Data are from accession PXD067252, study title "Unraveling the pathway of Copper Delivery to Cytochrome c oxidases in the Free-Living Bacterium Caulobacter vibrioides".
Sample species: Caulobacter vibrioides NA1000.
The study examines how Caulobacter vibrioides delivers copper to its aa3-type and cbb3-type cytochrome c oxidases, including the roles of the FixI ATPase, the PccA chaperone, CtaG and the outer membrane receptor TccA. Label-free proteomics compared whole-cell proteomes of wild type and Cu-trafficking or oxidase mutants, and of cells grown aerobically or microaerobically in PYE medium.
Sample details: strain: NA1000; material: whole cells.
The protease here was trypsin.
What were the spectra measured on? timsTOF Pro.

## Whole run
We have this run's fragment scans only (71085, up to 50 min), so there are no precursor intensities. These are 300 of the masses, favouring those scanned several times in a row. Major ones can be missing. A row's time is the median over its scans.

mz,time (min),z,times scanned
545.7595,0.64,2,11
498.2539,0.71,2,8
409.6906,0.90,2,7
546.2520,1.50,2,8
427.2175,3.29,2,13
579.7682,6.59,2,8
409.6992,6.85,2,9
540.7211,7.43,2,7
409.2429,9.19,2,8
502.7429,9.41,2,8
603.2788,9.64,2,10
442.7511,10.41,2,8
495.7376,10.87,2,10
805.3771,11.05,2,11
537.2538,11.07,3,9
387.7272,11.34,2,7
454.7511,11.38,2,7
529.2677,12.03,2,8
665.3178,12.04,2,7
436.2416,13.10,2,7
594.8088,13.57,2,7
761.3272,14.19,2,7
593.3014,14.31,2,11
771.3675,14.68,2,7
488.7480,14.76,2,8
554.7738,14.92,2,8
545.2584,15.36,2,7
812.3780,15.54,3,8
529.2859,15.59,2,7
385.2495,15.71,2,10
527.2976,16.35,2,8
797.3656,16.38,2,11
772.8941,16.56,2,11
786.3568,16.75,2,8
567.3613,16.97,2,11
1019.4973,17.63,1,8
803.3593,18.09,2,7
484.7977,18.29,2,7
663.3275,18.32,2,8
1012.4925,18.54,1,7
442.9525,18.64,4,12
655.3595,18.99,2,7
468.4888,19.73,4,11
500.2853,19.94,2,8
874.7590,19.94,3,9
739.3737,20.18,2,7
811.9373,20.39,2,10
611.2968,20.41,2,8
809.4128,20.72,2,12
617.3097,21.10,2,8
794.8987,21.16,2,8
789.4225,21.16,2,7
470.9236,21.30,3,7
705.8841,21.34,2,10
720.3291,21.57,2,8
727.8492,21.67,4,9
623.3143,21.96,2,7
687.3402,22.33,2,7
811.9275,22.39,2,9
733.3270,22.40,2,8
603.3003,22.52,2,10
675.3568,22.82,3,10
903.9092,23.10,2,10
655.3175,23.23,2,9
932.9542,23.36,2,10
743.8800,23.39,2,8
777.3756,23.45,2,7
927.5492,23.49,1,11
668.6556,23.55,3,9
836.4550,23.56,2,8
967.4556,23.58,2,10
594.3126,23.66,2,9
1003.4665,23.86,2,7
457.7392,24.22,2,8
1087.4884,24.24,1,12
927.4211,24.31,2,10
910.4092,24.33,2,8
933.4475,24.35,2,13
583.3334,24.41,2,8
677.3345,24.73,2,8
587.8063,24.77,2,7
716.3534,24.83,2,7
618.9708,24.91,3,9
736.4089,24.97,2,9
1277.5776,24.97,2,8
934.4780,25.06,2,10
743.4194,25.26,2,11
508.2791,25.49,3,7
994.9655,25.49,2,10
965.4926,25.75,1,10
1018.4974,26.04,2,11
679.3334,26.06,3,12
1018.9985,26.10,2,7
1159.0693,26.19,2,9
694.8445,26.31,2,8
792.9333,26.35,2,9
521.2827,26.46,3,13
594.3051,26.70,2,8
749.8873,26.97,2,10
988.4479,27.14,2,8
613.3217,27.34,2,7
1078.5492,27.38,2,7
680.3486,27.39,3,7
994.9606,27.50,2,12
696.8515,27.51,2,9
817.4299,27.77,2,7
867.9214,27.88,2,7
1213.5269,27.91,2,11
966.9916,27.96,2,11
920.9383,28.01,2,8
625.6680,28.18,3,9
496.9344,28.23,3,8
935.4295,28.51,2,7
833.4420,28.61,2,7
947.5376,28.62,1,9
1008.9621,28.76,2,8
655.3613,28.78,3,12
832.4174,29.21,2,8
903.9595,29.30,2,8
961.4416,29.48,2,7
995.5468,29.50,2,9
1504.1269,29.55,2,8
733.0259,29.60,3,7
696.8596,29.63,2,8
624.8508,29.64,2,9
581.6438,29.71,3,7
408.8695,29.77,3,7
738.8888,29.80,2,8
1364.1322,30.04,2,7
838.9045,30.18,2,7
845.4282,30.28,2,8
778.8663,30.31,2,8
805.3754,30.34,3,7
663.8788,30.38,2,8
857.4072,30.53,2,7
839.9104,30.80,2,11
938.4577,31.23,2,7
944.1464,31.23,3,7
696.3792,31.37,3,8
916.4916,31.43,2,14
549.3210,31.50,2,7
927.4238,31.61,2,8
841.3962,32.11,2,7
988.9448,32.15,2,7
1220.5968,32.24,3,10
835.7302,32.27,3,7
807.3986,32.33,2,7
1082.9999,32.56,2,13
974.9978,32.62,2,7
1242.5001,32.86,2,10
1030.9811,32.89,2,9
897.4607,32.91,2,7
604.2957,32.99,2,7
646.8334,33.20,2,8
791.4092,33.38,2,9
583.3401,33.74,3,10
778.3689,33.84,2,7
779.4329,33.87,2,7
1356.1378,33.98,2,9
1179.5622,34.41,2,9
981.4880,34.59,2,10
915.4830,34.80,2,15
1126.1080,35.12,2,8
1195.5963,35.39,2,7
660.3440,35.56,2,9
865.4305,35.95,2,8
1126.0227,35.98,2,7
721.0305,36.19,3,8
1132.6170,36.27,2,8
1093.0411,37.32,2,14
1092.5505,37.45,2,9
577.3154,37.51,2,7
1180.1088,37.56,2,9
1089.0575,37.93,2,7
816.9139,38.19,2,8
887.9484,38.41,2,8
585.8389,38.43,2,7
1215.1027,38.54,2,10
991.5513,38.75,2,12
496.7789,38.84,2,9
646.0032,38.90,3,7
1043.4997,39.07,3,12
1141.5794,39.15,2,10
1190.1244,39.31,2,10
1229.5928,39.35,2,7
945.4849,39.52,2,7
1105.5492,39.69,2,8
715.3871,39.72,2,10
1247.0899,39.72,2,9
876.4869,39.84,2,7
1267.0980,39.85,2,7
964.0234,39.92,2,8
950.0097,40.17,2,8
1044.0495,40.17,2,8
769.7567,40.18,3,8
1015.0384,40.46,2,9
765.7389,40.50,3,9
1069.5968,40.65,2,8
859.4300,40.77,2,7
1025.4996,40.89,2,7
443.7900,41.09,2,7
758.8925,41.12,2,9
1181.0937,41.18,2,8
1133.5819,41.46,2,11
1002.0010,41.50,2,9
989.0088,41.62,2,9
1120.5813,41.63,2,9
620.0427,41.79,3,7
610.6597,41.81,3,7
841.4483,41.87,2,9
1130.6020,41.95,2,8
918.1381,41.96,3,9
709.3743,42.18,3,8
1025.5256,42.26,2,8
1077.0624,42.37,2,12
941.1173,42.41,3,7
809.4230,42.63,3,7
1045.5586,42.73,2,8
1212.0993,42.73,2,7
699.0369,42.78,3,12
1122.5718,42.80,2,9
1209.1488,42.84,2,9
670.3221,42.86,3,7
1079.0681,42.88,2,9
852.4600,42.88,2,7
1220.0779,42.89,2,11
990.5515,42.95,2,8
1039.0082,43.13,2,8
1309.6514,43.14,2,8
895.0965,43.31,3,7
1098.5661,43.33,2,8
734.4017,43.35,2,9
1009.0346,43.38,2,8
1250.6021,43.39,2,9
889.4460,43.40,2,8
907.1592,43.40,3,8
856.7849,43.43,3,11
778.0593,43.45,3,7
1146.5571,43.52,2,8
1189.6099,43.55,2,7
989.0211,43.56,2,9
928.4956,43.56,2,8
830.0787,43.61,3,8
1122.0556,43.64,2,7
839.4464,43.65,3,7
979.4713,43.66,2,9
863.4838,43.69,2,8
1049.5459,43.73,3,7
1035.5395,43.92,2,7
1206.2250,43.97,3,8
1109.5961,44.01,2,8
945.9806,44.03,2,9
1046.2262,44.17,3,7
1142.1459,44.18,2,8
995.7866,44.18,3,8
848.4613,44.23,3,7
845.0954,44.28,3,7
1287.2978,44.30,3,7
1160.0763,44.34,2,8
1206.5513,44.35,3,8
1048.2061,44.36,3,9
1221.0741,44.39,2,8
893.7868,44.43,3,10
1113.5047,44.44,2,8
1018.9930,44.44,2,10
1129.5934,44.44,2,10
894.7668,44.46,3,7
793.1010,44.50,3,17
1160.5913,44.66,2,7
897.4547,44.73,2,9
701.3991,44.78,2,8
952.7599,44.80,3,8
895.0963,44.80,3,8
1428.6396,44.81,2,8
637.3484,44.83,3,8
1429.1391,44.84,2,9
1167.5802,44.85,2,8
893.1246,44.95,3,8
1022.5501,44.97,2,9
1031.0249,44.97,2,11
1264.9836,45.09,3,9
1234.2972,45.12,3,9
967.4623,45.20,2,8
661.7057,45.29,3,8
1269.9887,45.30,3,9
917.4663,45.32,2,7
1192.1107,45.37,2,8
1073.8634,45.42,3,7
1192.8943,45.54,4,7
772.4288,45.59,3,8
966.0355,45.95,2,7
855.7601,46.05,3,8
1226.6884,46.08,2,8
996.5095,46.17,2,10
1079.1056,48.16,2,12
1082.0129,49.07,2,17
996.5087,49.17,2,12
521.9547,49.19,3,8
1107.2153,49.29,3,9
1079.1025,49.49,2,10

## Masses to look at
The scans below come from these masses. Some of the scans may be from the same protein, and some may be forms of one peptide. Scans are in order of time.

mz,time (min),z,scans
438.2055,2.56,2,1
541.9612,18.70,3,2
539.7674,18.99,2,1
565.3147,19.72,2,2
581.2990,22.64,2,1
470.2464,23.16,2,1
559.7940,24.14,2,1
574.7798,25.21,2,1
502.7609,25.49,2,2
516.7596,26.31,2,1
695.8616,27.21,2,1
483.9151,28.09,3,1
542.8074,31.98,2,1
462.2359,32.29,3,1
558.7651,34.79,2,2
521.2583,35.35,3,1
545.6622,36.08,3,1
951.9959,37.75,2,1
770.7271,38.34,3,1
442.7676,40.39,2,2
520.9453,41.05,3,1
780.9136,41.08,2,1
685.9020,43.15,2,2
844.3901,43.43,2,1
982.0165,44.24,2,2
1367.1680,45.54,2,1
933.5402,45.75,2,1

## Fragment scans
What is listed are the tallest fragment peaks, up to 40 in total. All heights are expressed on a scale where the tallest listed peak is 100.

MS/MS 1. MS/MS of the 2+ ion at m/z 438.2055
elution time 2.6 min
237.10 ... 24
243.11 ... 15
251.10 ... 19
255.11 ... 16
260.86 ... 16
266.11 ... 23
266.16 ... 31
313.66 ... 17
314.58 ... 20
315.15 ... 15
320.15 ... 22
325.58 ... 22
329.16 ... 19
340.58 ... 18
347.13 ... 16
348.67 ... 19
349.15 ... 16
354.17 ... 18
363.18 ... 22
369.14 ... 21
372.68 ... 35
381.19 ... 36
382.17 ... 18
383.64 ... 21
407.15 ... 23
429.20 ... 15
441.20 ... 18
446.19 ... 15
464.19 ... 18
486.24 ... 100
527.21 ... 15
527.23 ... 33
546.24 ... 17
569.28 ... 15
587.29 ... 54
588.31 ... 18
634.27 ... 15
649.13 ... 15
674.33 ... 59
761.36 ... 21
First choice: GGSSTMAHK
Est. probability: 99%
From: 3-carboxy-cis,cis-muconate cycloisomerase (CCNA_02493, A0A0H3CC92)
Identified fragments: y(4) at 486.24, y(6) at 674.33, y(5) at 587.29, y(2)-H2O at 266.16, y(7) at 761.36, parent-H2O++ at 429.20, y(5)-H2O at 569.28

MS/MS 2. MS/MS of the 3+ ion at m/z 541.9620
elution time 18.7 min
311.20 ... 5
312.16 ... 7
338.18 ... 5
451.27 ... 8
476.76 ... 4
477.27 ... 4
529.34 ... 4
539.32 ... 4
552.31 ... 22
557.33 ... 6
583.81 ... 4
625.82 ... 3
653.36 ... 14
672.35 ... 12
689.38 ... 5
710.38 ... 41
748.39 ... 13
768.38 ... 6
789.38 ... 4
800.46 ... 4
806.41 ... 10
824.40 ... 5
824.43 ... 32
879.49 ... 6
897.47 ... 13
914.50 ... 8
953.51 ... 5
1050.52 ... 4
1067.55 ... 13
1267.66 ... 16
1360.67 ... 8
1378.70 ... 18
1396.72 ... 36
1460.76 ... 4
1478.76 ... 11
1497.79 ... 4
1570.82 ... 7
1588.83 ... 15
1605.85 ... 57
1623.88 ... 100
First choice: KVETVDKNGTTLYR
Est. probability: 99%
From: Cell division protein FtsN (ftsN, B8GX61)
Identified fragments: parent at 1623.88, y(6) at 710.38, y(12) at 1396.72, y(7) at 824.43, y(4) at 552.31, y(12)-H2O at 1378.70, y(11) at 1267.66, y(5) at 653.36, y(13)++ at 748.39, y(9) at 1067.55, b(8)-NH3 at 897.47, b(6) at 672.35, y(13)-NH3 at 1478.76, y(7)-H2O at 806.41, b(8) at 914.50, y(3) at 451.27, b(5) at 557.33, b(9)-H2O at 953.51, y(2) at 338.18, b(7) at 800.46, a(5) at 529.34, y(9)-NH3 at 1050.52, y(8)++ at 476.76, b(5)-H2O at 539.32, y(10)++ at 583.81, y(11)-NH3++ at 625.82

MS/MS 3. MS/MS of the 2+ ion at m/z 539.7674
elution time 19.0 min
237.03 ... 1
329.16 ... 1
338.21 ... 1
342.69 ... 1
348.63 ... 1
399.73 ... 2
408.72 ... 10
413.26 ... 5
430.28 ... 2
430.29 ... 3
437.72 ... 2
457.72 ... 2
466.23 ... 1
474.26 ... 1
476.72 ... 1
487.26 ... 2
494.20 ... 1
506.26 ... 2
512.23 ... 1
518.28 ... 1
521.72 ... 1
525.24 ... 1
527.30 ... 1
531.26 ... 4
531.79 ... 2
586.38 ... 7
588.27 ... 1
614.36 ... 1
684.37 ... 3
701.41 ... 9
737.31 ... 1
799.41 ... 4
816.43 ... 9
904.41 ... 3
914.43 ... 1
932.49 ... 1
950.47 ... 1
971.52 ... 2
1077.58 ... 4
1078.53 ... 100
First choice: FDDDGVVRR
Est. probability: 99%
From: histidine kinase (CCNA_03436, A0A0H3CBK8)
Identified fragments: parent at 1078.53, y(7)++ at 408.72, y(7) at 816.43, y(6) at 701.41, y(5) at 586.38, y(3)-NH3 at 413.26, y(7)-NH3 at 799.41, parent-NH3++ at 531.26, b(8) at 904.41, y(3) at 430.29, y(6)-NH3 at 684.37, y(8)-NH3++ at 457.72, y(8)-NH3 at 914.43, y(8)++ at 466.23, y(6)-NH3++ at 342.69

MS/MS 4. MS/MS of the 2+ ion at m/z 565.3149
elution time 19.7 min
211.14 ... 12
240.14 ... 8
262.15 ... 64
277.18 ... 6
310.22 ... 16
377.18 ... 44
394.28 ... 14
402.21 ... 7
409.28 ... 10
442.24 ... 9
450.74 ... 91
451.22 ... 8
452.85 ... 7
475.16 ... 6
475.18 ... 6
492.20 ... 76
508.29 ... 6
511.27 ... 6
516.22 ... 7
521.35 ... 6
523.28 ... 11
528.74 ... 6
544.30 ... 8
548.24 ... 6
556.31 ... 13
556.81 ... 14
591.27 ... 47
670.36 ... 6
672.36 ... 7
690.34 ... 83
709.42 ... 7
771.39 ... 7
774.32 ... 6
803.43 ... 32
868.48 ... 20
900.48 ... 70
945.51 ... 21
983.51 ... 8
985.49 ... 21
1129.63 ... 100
First choice: no peptide assigned

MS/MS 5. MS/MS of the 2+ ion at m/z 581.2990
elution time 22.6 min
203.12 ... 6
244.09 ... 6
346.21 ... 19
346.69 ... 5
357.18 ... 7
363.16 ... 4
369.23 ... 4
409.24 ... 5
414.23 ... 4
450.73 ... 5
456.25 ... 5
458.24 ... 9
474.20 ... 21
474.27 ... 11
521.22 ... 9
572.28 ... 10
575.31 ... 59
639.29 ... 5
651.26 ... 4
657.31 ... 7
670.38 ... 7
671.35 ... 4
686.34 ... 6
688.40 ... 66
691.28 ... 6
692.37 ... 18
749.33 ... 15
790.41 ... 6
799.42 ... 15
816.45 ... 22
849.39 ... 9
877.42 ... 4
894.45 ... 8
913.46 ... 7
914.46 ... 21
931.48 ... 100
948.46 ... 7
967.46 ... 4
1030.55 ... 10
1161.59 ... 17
First choice: MVDQLTQAGAK
Est. probability: 99%
From: histidine kinase (CCNA_03436, A0A0H3CBK8)
Identified fragments: y(9) at 931.48, y(7) at 688.40, y(6) at 575.31, y(8) at 816.45, y(9)-NH3 at 914.46, b(4) at 474.20, y(4) at 346.21, parent at 1161.59, y(8)-NH3 at 799.42, y(5) at 474.27, y(10) at 1030.55, int(DQL) at 357.18, y(9)-H2O at 913.46, y(7)-H2O at 670.38, a(2) at 203.12, int(LTQA) at 414.23

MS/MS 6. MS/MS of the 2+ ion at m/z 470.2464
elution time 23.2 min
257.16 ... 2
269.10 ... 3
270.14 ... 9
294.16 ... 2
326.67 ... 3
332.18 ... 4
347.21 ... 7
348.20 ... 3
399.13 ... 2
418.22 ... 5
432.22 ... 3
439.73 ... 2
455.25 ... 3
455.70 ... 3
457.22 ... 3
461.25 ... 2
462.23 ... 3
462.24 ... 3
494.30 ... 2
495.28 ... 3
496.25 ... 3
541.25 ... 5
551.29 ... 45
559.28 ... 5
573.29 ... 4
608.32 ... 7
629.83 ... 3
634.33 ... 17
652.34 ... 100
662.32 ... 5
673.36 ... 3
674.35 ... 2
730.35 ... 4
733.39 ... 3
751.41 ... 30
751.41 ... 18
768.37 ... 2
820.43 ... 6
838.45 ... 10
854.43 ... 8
First choice: TSVTGFATR
Est. probability: 99%
From: Cell division protein FtsN (ftsN, B8GX61)
Identified fragments: y(6) at 652.34, y(5) at 551.29, y(7) at 751.41, y(6)-H2O at 634.33, y(8) at 838.45, b(3)-H2O at 270.14, y(3) at 347.21, y(8)-H2O at 820.43, y(7)-H2O at 733.39, parent-H2O++ at 461.25

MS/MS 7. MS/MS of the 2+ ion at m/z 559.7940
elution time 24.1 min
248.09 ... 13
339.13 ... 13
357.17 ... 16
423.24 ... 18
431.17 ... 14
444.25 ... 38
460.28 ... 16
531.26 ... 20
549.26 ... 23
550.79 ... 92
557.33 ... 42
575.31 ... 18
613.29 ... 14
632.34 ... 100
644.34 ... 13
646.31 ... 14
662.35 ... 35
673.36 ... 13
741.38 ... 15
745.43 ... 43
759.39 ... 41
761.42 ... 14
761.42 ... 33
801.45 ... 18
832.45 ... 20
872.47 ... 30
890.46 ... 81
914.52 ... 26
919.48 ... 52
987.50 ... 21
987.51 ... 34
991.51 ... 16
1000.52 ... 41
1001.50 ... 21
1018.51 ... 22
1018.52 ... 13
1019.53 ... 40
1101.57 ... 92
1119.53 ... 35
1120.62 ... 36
First choice: QASSLGDAITR
Est. probability: 99%
From: histidine kinase (CCNA_03436, A0A0H3CBK8)
Identified fragments: y(6) at 632.34, parent-H2O++ at 550.79, y(9) at 919.48, y(8) at 832.45, y(5) at 575.31, y(4) at 460.28

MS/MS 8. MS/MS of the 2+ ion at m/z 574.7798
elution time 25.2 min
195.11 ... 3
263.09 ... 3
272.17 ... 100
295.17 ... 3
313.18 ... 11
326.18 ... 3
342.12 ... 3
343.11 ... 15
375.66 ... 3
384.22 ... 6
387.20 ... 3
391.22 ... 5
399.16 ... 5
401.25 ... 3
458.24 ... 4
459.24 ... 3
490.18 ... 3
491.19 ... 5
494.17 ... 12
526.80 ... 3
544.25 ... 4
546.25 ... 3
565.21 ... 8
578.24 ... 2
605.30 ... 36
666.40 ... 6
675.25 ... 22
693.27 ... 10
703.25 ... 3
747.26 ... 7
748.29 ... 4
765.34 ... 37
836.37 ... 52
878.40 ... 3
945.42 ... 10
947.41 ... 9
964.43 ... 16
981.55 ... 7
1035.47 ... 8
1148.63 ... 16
First choice: LAQAC[Carbamidomethyl]FADPR
Est. probability: 99%
From: 7,8-dihydroneopterin aldolase (CCNA_00421, A0A0H3C4M3)
Identified fragments: y(2) at 272.17, y(7) at 836.37, y(6) at 765.34, y(5) at 605.30, y(8) at 964.43, int(C[Carbamidomethyl]FAD) at 494.17, b(3) at 313.18, y(8)-NH3 at 947.41, y(9) at 1035.47, b(4) at 384.22, b(5) at 544.25, y(4) at 458.24, y(3) at 387.20, b(3)-H2O at 295.17

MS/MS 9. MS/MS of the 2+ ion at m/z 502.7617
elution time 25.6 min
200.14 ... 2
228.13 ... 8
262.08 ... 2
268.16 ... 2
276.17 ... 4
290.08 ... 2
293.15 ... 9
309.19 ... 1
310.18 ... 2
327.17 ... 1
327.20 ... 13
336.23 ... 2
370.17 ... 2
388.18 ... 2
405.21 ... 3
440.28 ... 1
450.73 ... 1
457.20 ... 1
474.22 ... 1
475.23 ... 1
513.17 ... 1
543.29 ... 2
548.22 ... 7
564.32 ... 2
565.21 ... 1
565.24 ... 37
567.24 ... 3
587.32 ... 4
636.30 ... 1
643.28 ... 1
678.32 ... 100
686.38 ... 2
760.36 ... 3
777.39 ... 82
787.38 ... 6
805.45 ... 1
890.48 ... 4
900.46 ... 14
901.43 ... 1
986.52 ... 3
First choice: NLVIC[Carbamidomethyl]ETR
Est. probability: 99%
From: FtsZ-localized protein A (fzlA, A0A0H3CDY2)
Identified fragments: y(5) at 678.32, y(6) at 777.39, y(4) at 565.24, b(3) at 327.20, b(2) at 228.13, y(4)-NH3 at 548.22, y(2) at 276.17, y(7) at 890.48, y(3) at 405.21, y(6)-NH3 at 760.36, a(2) at 200.14, int(C[Carbamidomethyl]E) at 290.08, b(3)-NH3 at 310.18, y(3)-NH3 at 388.18, b(3)-H2O at 309.19, b(4) at 440.28

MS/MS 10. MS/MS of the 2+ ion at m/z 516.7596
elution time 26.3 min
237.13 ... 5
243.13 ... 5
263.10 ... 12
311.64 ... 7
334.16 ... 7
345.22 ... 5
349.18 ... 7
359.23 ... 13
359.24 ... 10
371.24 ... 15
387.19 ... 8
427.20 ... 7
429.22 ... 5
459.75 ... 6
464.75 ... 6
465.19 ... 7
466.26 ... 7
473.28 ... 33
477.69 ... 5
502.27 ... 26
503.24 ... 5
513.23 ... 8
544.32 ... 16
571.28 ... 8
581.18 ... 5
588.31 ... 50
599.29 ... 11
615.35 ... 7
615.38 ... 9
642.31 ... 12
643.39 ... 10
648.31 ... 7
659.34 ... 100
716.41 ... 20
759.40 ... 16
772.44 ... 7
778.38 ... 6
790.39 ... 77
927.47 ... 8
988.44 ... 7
First choice: EIMADNLAR
Est. probability: 95%
From: chorismate mutase (CCNA_02305, A0A0H3C8Q9)
Identified fragments: y(6) at 659.34, y(7) at 790.39, y(5) at 588.31, y(4) at 473.28, y(6)-NH3 at 642.31, y(3) at 359.24, y(5)-NH3 at 571.28, b(4)-H2O at 427.20, b(2) at 243.13

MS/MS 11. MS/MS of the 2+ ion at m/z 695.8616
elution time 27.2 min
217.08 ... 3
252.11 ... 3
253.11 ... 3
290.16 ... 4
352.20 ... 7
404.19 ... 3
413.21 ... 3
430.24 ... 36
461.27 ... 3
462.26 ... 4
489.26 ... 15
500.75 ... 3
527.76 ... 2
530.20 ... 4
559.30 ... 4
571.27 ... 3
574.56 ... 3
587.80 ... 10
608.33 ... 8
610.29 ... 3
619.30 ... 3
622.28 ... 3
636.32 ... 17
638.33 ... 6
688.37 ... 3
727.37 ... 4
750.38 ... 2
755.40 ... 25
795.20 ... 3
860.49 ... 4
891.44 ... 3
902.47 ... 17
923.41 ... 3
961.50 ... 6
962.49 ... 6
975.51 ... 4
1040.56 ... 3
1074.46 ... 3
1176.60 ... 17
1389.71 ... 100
First choice: TLHHFPLDPASR
Est. probability: 90%
From: FtsZ-localized protein A (fzlA, A0A0H3CDY2)
Identified fragments: y(4) at 430.24, y(7) at 755.40, b(5) at 636.32, y(10) at 1176.60, y(8) at 902.47, b(4) at 489.26, a(5) at 608.33, b(3) at 352.20, b(8) at 961.50, y(4)-NH3 at 413.21

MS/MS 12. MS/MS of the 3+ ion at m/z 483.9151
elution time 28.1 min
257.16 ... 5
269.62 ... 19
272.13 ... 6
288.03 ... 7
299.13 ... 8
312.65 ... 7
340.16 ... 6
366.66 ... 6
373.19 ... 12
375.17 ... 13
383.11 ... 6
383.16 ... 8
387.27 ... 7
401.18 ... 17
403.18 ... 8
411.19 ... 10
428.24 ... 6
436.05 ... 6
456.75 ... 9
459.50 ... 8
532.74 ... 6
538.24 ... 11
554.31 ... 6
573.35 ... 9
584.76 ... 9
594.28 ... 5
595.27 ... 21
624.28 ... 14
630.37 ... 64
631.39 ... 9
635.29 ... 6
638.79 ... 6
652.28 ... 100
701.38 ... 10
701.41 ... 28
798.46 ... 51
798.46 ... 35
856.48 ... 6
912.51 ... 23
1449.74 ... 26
First choice: RDEHGGPAGWIVR
Est. probability: 99%
From: histidine kinase (CCNA_03436, A0A0H3CBK8)
Identified fragments: b(6) at 652.28, y(5) at 630.37, y(7) at 798.46, y(6) at 701.41, parent at 1449.74, y(9) at 912.51, b(5) at 595.27, b(4)++ at 269.62, b(3) at 401.18, a(6) at 624.28, b(7)++ at 375.17, a(3) at 373.19, b(4) at 538.24, y(4) at 573.35, y(9)++ at 456.75, b(3)-H2O at 383.16, y(3) at 387.27, y(8)++ at 428.24, b(2) at 272.13, b(7)-NH3++ at 366.66, y(2)-NH3 at 257.16

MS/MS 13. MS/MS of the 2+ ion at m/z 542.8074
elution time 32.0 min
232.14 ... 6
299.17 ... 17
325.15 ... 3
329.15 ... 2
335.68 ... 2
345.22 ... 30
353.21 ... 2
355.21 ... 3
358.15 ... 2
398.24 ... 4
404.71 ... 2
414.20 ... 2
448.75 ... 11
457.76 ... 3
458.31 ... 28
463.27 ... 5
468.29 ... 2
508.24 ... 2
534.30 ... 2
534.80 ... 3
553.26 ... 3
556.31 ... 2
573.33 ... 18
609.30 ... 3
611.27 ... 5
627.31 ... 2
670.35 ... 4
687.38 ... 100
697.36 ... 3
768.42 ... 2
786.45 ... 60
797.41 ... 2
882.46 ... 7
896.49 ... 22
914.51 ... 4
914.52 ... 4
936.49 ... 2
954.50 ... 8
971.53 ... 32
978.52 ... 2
First choice: LGQVNDLIGR
Est. probability: 99%
From: histidine kinase (CCNA_03436, A0A0H3CBK8)
Identified fragments: y(6) at 687.38, y(7) at 786.45, y(9) at 971.53, y(3) at 345.22, y(4) at 458.31, y(8)-H2O at 896.49, y(5) at 573.33, b(3) at 299.17, y(8)-H2O++ at 448.75, y(9)-NH3 at 954.50, y(2) at 232.14, b(4) at 398.24, y(8) at 914.51, y(6)-NH3 at 670.35, b(6)-H2O at 609.30, y(8)++ at 457.76, y(5)-NH3 at 556.31, int(VND) at 329.15, y(7)-H2O at 768.42, b(6) at 627.31, parent-NH3++ at 534.30, y(6)-NH3++ at 335.68

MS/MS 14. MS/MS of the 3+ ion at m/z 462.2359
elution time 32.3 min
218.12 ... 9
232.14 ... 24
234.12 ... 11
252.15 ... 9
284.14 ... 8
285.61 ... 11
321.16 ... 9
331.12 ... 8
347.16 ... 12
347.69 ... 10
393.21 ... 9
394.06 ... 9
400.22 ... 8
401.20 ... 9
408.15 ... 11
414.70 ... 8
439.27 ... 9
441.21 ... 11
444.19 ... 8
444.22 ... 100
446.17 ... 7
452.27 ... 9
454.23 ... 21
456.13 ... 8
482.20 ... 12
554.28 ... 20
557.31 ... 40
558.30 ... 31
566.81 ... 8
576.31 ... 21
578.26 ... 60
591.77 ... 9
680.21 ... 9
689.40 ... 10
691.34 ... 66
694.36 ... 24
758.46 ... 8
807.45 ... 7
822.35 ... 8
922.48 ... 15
First choice: HDPIDLHLPDGR
Est. probability: 99%
From: histidine kinase (CCNA_03436, A0A0H3CBK8)
Identified fragments: y(4) at 444.22, b(6) at 691.34, b(5) at 578.26, y(5) at 557.31, y(10)-NH3++ at 558.30, y(2) at 232.14, y(6) at 694.36, int(PIDLH) at 576.31, y(8) at 922.48, int(PIDLHL) at 689.40, y(6)++ at 347.69, y(10)++ at 566.81, b(7)++ at 414.70, y(7) at 807.45

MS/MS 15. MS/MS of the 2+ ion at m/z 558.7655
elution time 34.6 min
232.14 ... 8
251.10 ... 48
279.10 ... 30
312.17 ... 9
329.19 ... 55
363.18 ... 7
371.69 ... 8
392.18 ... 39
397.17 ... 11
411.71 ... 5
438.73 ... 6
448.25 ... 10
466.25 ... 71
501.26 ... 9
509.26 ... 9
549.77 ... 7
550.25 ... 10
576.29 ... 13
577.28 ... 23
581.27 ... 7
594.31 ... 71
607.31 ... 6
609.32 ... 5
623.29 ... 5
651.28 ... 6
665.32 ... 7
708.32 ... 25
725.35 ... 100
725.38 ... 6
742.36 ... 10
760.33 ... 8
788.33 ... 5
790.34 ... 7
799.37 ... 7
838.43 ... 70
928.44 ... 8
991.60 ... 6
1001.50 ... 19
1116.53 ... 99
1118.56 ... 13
First choice: DYLMQHPGR
Est. probability: 99%
From: Phosphate regulon transcriptional regulatory protein PhoB (phoB, A0A0H3C4Z4)
Identified fragments: y(6) at 725.35, parent at 1116.53, y(5) at 594.31, y(4) at 466.25, y(7) at 838.43, y(3) at 329.19, a(2) at 251.10, b(3) at 392.18, b(2) at 279.10, y(6)-NH3 at 708.32, y(5)-NH3 at 577.28, y(8) at 1001.50, int(MQH) at 397.17, parent-NH3++ at 550.25, y(8)++ at 501.26, y(3)-NH3 at 312.17, y(2) at 232.14, y(6)++ at 363.18, b(5) at 651.28, a(5) at 623.29, b(6) at 788.33

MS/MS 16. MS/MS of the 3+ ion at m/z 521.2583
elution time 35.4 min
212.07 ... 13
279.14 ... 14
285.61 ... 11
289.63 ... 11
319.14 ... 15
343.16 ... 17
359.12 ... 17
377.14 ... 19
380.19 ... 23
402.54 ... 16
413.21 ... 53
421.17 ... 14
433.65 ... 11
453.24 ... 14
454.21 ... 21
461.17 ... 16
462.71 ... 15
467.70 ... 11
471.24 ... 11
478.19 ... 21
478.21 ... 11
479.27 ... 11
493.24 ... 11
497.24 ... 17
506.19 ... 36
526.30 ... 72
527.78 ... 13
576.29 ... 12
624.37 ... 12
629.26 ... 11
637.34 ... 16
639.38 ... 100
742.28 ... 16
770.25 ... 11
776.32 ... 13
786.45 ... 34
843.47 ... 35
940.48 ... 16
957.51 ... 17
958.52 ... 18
First choice: FDNEVNGFLLHEK
Est. probability: 99%
From: FtsZ-localized protein A (fzlA, A0A0H3CDY2)
Identified fragments: y(5) at 639.38, y(4) at 526.30, y(3) at 413.21, b(4) at 506.19, y(7) at 843.47, y(6) at 786.45, int(LHE) at 380.19, a(4) at 478.19, b(3) at 377.14, y(8) isotope at 958.52, int(NEV) at 343.16, int(DNE) at 359.12, y(8) at 957.51, y(8)-NH3 at 940.48, int(NGF) at 319.14, b(7) at 776.32, y(8)++ at 479.27

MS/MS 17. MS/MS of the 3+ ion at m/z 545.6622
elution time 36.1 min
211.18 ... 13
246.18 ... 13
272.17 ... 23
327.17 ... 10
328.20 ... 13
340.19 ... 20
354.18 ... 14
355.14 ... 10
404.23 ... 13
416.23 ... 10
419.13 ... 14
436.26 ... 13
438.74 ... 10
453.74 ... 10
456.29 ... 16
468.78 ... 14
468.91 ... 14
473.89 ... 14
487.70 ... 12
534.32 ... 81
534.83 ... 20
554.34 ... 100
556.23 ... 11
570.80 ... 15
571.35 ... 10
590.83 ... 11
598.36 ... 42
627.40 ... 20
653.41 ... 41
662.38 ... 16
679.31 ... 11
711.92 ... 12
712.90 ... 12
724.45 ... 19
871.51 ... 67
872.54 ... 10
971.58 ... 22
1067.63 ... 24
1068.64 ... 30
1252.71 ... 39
First choice: VLVAGGAPVFAVGPKPR
Est. probability: 99%
From: ABC transporter ATP-binding cassette domain protein (CCNA_03389, A0A0H3CCZ3)
Identified fragments: y(5) at 554.34, y(10)++ at 534.32, y(8) at 871.51, y(12)++ at 598.36, y(6) at 653.41, y(13) at 1252.71, y(10) isotope at 1068.64, y(10) at 1067.63, y(2) at 272.17, y(7) at 724.45, y(14)++ at 662.38, y(8)++ at 436.26, y(15)++ at 711.92

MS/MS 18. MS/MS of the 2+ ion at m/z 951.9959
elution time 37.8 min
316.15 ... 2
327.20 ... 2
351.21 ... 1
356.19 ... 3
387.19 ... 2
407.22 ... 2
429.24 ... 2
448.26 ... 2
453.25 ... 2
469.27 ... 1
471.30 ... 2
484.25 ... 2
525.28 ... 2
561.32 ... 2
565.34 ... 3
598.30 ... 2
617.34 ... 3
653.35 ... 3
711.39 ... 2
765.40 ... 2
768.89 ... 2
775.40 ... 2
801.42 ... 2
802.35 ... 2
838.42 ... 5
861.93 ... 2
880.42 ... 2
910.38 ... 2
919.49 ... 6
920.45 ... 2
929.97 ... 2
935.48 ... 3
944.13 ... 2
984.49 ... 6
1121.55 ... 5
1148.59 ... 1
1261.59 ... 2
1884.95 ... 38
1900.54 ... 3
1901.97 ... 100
First choice: QVGALLEAHGFYGNLTGR
Est. probability: 90%
From: ABC transporter ATP-binding cassette domain protein (CCNA_03389, A0A0H3CCZ3)
Identified fragments: b(9) at 919.49, y(9) at 984.49, y(16)++ at 838.42, y(10) at 1121.55, y(6) at 617.34, b(4) at 356.19, b(6)-NH3 at 565.34, b(7) at 711.39, b(8)-NH3 at 765.40, y(4)-NH3 at 429.24, b(5) at 469.27

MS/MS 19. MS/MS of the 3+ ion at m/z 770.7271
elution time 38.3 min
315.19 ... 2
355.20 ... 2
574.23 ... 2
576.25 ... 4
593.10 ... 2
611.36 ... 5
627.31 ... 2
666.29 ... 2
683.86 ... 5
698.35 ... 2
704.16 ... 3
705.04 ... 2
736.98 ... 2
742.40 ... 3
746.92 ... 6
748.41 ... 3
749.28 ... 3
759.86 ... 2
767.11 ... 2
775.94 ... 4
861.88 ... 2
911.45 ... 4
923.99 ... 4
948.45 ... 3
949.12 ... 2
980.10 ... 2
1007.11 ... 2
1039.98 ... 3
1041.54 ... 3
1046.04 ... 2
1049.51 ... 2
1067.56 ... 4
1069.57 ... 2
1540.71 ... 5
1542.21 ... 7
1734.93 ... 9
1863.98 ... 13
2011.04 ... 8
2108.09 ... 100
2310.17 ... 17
First choice: MAPFEANGPSLKPDLMTVVHR
Est. probability: 90%
From: histidine kinase (CCNA_03436, A0A0H3CBK8)
Identified fragments: y(19) at 2108.09, parent at 2310.17, y(17) at 1863.98, y(16) at 1734.93, y(18) at 2011.04, y(13)++ at 746.92, y(5) at 611.36, b(5) at 576.25, y(17)-NH3++ at 923.99, y(9) at 1067.56, y(6) at 742.40, int(GPSL) at 355.20, y(19)-NH3++ at 1046.04

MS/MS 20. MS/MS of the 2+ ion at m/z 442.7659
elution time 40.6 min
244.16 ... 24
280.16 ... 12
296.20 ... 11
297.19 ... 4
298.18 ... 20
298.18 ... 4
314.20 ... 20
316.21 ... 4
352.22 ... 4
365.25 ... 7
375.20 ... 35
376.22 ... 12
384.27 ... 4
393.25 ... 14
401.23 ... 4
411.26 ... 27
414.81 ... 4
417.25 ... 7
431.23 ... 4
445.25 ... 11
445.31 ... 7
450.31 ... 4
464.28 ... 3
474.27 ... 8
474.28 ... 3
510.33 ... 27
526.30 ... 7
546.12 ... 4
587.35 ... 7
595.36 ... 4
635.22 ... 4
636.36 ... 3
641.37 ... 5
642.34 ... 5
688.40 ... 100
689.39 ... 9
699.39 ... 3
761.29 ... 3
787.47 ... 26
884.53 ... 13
First choice: no confident match

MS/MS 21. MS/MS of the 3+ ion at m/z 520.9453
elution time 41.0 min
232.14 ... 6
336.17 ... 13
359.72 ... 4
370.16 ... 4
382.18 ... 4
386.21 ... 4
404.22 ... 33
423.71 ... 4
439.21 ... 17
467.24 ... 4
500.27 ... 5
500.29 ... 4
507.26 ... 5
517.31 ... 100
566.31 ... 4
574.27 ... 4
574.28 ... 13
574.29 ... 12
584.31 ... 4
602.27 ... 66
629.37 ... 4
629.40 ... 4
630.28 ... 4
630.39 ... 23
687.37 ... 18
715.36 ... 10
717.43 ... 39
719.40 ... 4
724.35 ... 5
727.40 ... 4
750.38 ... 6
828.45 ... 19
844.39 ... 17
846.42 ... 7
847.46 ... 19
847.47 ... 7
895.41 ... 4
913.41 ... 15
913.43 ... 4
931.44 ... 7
First choice: MHLGYIESLLQTR
Est. probability: 99%
From: FtsZ-localized protein A (fzlA, A0A0H3CDY2)
Identified fragments: y(4) at 517.31, b(5) at 602.27, y(6) at 717.43, y(3) at 404.22, y(5) at 630.39, y(7)-H2O at 828.45, a(6) at 687.37, b(7) at 844.39, b(4) at 439.21, a(5) at 574.28, b(6) at 715.36, b(8) at 931.44, b(8)-H2O at 913.43, y(3)-H2O at 386.21, y(4)-NH3 at 500.29

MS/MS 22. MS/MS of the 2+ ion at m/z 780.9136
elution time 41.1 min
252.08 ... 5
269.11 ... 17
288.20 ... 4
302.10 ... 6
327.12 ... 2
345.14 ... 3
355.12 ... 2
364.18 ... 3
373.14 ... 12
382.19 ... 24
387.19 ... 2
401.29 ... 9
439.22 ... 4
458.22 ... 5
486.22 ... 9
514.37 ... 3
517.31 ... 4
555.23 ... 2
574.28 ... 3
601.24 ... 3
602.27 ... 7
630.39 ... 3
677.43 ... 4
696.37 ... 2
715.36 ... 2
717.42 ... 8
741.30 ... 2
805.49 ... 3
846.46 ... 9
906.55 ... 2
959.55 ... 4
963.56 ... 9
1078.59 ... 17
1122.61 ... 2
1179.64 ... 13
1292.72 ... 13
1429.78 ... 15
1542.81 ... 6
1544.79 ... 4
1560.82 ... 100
Same neutral mass as scan 21, at another charge and at about the same time. Recurring here: scan 21's b(4), b(5), b(6), y(4), y(5) and y(6).
First choice: MHLGYIESLLQTR
Est. probability: 99%
From: FtsZ-localized protein A (fzlA, A0A0H3CDY2)
Identified fragments: parent at 1560.82, b(3) at 382.19, b(2) at 269.11, y(12) at 1429.78, y(10) at 1179.64, y(11) at 1292.72, y(7) at 846.46, y(6) at 717.42, b(5) at 602.27, b(4) at 439.22, y(8) at 959.55, y(4) at 517.31, y(5) at 630.39, a(5) at 574.28, b(3)-H2O at 364.18, b(6) at 715.36, y(9) at 1122.61, y(3)-NH3 at 387.19

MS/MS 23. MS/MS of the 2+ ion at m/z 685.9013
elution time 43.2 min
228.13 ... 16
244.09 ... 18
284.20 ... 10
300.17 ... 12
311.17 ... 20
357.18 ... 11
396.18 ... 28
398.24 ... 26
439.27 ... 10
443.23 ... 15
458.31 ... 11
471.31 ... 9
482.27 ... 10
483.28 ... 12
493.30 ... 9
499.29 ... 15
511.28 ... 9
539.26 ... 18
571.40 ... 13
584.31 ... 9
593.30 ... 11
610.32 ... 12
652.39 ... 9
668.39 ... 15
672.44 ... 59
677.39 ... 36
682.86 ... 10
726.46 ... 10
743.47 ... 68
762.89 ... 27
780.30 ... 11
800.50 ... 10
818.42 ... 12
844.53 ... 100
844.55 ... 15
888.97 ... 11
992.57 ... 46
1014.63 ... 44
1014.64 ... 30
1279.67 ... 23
First choice: ENLGLTATLIGLR
Est. probability: 99%
From: ABC transporter ATP-binding cassette domain protein (CCNA_03389, A0A0H3CCZ3)
Identified fragments: y(8) at 844.53, y(7) at 743.47, y(6) at 672.44, y(10) at 1014.63, parent-NH3++ at 677.39, b(4)-H2O at 396.18, b(2) at 244.09, int(NL) at 228.13, y(5) at 571.40, b(6)-H2O at 610.32, y(4) at 458.31, b(3) at 357.18, y(7)-NH3 at 726.46, int(LGL) at 284.20

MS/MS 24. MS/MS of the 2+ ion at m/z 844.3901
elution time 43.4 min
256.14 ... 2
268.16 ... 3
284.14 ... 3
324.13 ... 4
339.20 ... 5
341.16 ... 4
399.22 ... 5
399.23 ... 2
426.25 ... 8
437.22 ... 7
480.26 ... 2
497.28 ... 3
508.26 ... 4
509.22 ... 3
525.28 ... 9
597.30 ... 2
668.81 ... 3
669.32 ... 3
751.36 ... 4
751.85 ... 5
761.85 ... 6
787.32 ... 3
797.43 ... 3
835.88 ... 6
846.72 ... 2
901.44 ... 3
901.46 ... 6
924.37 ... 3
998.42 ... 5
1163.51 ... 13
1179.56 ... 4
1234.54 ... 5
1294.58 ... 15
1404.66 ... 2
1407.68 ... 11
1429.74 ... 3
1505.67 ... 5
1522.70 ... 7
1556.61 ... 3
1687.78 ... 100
First choice: WPGLAPAAHYDDLDF
Est. probability: 99%
From: FtsZ-localized protein A (fzlA, A0A0H3CDY2)
Identified fragments: parent at 1687.78, b(12) at 1294.58, y(10) at 1163.51, b(13) at 1407.68, b(5) at 525.28, b(14) at 1522.70, b(14)++ at 761.85, parent-NH3++ at 835.88, b(9) at 901.46, y(11) at 1234.54, int(PGLA) at 339.20, y(14)++ at 751.36, b(3) at 341.16, b(11) at 1179.56, y(4) at 509.22, y(7) at 924.37, a(5) at 497.28, y(6) at 787.32, b(2) at 284.14, a(2) at 256.14, y(13) at 1404.66

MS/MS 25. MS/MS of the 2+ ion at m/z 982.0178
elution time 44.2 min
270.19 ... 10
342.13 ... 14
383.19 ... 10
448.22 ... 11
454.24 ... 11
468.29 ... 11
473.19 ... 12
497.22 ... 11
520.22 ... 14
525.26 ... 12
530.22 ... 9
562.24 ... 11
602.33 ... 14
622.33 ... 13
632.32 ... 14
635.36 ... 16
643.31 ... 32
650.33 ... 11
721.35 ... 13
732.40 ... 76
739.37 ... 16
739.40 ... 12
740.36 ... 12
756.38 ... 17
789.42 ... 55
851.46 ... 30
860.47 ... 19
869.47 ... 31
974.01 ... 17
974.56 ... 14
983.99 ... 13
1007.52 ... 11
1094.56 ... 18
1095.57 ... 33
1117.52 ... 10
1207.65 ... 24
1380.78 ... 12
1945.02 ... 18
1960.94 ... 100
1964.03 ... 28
First choice: GNEQTLLISFAGPPSIYR
Est. probability: 99%
From: histidine kinase (CCNA_03436, A0A0H3CBK8)
Identified fragments: y(6) at 732.40, y(7) at 789.42, b(6) at 643.31, b(8) at 869.47, b(8)-H2O at 851.46, y(11) at 1207.65, y(8) at 860.47, y(10) at 1094.56, b(7) at 756.38, b(7)-NH3 at 739.37, y(5) at 635.36, y(9) at 1007.52, b(5) at 530.22

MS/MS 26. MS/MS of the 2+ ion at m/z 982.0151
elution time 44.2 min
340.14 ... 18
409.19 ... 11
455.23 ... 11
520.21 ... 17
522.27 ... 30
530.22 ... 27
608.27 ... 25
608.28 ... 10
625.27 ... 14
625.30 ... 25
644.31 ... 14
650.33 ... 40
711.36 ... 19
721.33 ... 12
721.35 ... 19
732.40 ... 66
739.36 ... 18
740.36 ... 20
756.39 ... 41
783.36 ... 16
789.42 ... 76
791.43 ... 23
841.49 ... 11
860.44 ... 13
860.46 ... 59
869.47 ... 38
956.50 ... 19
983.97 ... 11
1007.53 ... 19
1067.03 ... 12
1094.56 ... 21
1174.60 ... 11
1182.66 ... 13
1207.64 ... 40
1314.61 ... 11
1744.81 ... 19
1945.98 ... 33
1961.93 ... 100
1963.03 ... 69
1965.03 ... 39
Same precursor as scan 25 and at about the same time. The peaks in common include that scan's b(7), b(8), y(6), y(7), y(8), y(9), y(10) and y(11).
First choice: GNEQTLLISFAGPPSIYR
Est. probability: 90%
From: histidine kinase (CCNA_03436, A0A0H3CBK8)
Identified fragments: y(7) at 789.42, parent at 1963.03, y(6) at 732.40, y(8) at 860.46, b(7) at 756.39, y(11) at 1207.64, b(8) at 869.47, b(5) at 530.22, b(6)-H2O at 625.30, y(10) at 1094.56, y(9) at 1007.53, b(9) at 956.50, b(7)-NH3 at 739.36, b(11) at 1174.60

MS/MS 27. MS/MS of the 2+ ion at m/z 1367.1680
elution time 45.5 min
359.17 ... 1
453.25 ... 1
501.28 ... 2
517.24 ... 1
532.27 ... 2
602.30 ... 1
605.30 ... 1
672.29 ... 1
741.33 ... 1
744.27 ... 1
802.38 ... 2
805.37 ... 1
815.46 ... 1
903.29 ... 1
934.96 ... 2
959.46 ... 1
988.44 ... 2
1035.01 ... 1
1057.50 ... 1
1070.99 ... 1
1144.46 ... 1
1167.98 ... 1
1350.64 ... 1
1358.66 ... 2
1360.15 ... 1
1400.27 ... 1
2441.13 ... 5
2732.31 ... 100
First choice: none found

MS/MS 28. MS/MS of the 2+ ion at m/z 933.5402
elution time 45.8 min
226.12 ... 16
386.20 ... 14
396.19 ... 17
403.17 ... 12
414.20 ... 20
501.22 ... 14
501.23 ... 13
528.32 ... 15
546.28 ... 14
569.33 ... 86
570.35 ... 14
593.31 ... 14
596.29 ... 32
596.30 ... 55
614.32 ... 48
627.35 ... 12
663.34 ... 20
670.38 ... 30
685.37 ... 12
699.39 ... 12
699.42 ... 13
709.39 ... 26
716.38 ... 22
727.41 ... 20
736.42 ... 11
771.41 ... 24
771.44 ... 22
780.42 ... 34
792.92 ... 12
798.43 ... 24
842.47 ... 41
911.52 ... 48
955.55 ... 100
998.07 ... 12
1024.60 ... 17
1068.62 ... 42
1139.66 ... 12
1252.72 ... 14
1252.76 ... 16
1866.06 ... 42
First choice: SPQTSILALLATTPDLPK
Est. probability: 90%
From: histidine kinase (CCNA_03436, A0A0H3CBK8)
Identified fragments: y(9) at 955.55, y(5) at 569.33, b(6)-H2O at 596.30, b(9) at 911.52, b(6) at 614.32, y(10) at 1068.62, parent at 1866.06, y(8) at 842.47, b(8)-H2O at 780.42, y(6) at 670.38, b(7)-H2O at 709.39, y(7) at 771.41, b(8) at 798.43, b(7) at 727.41, b(4) at 414.20, b(4)-H2O at 396.19, b(10) at 1024.60, y(12) at 1252.76, int(PQ) at 226.12, y(11)++ at 570.35, b(5) at 501.23, y(11) at 1139.66

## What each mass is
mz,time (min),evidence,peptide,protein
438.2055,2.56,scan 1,GGSSTMAHK,"3-carboxy-cis,cis-muconate cycloisomerase (A0A0H3CC92)"
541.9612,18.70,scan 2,KVETVDKNGTTLYR,ftsN
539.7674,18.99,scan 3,FDDDGVVRR,histidine kinase (A0A0H3CBK8)
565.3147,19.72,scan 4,not assigned,-
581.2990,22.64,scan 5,MVDQLTQAGAK,histidine kinase (A0A0H3CBK8)
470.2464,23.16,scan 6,TSVTGFATR,ftsN
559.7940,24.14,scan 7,QASSLGDAITR,histidine kinase (A0A0H3CBK8)
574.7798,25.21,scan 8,LAQAC[Carbamidomethyl]FADPR,"7,8-dihydroneopterin aldolase (A0A0H3C4M3)"
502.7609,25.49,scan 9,NLVIC[Carbamidomethyl]ETR,fzlA
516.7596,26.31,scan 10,EIMADNLAR,chorismate mutase (A0A0H3C8Q9)
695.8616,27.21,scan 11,TLHHFPLDPASR,fzlA
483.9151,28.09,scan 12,RDEHGGPAGWIVR,histidine kinase (A0A0H3CBK8)
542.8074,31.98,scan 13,LGQVNDLIGR,histidine kinase (A0A0H3CBK8)
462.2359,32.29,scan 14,HDPIDLHLPDGR,histidine kinase (A0A0H3CBK8)
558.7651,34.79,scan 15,DYLMQHPGR,phoB
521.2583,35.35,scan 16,FDNEVNGFLLHEK,fzlA
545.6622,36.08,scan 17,VLVAGGAPVFAVGPKPR,ABC transporter ATP-binding cassette domain protein (A0A0H3CCZ3)
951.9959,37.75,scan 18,QVGALLEAHGFYGNLTGR,ABC transporter ATP-binding cassette domain protein (A0A0H3CCZ3)
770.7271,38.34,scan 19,MAPFEANGPSLKPDLMTVVHR,histidine kinase (A0A0H3CBK8)
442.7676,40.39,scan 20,not assigned,-
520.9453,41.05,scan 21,MHLGYIESLLQTR,fzlA
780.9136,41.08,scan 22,MHLGYIESLLQTR,fzlA
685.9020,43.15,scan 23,ENLGLTATLIGLR,ABC transporter ATP-binding cassette domain protein (A0A0H3CCZ3)
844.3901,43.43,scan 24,WPGLAPAAHYDDLDF,fzlA
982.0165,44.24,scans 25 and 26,GNEQTLLISFAGPPSIYR,histidine kinase (A0A0H3CBK8)
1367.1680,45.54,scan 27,not assigned,-
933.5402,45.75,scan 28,SPQTSILALLATTPDLPK,histidine kinase (A0A0H3CBK8)

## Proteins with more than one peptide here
- Scans 2 and 6: 2 peptides of Cell division protein FtsN (ftsN, B8GX61). These scans cover residues 224-246 of its 266 residues.
- Scans 3, 5, 7, 12, 13, 14, 19, 25, 26 and 28: 9 peptides of histidine kinase (CCNA_03436, A0A0H3CBK8). These scans cover residues 86-96, 165-194, 207-224, 367-376, 403-413, 489-500, 510-522 and 549-566 of its 761 residues.
- Scans 9, 11, 16, 21, 22 and 24: 5 peptides of FtsZ-localized protein A (fzlA, A0A0H3CDY2). These scans cover residues 6-17, 64-71, 108-120, 145-157 and 214-228 of its 228 residues.
- Scans 17, 18 and 23: 3 peptides of ABC transporter ATP-binding cassette domain protein (CCNA_03389, A0A0H3CCZ3). These scans cover residues 78-108 and 275-291 of its 311 residues.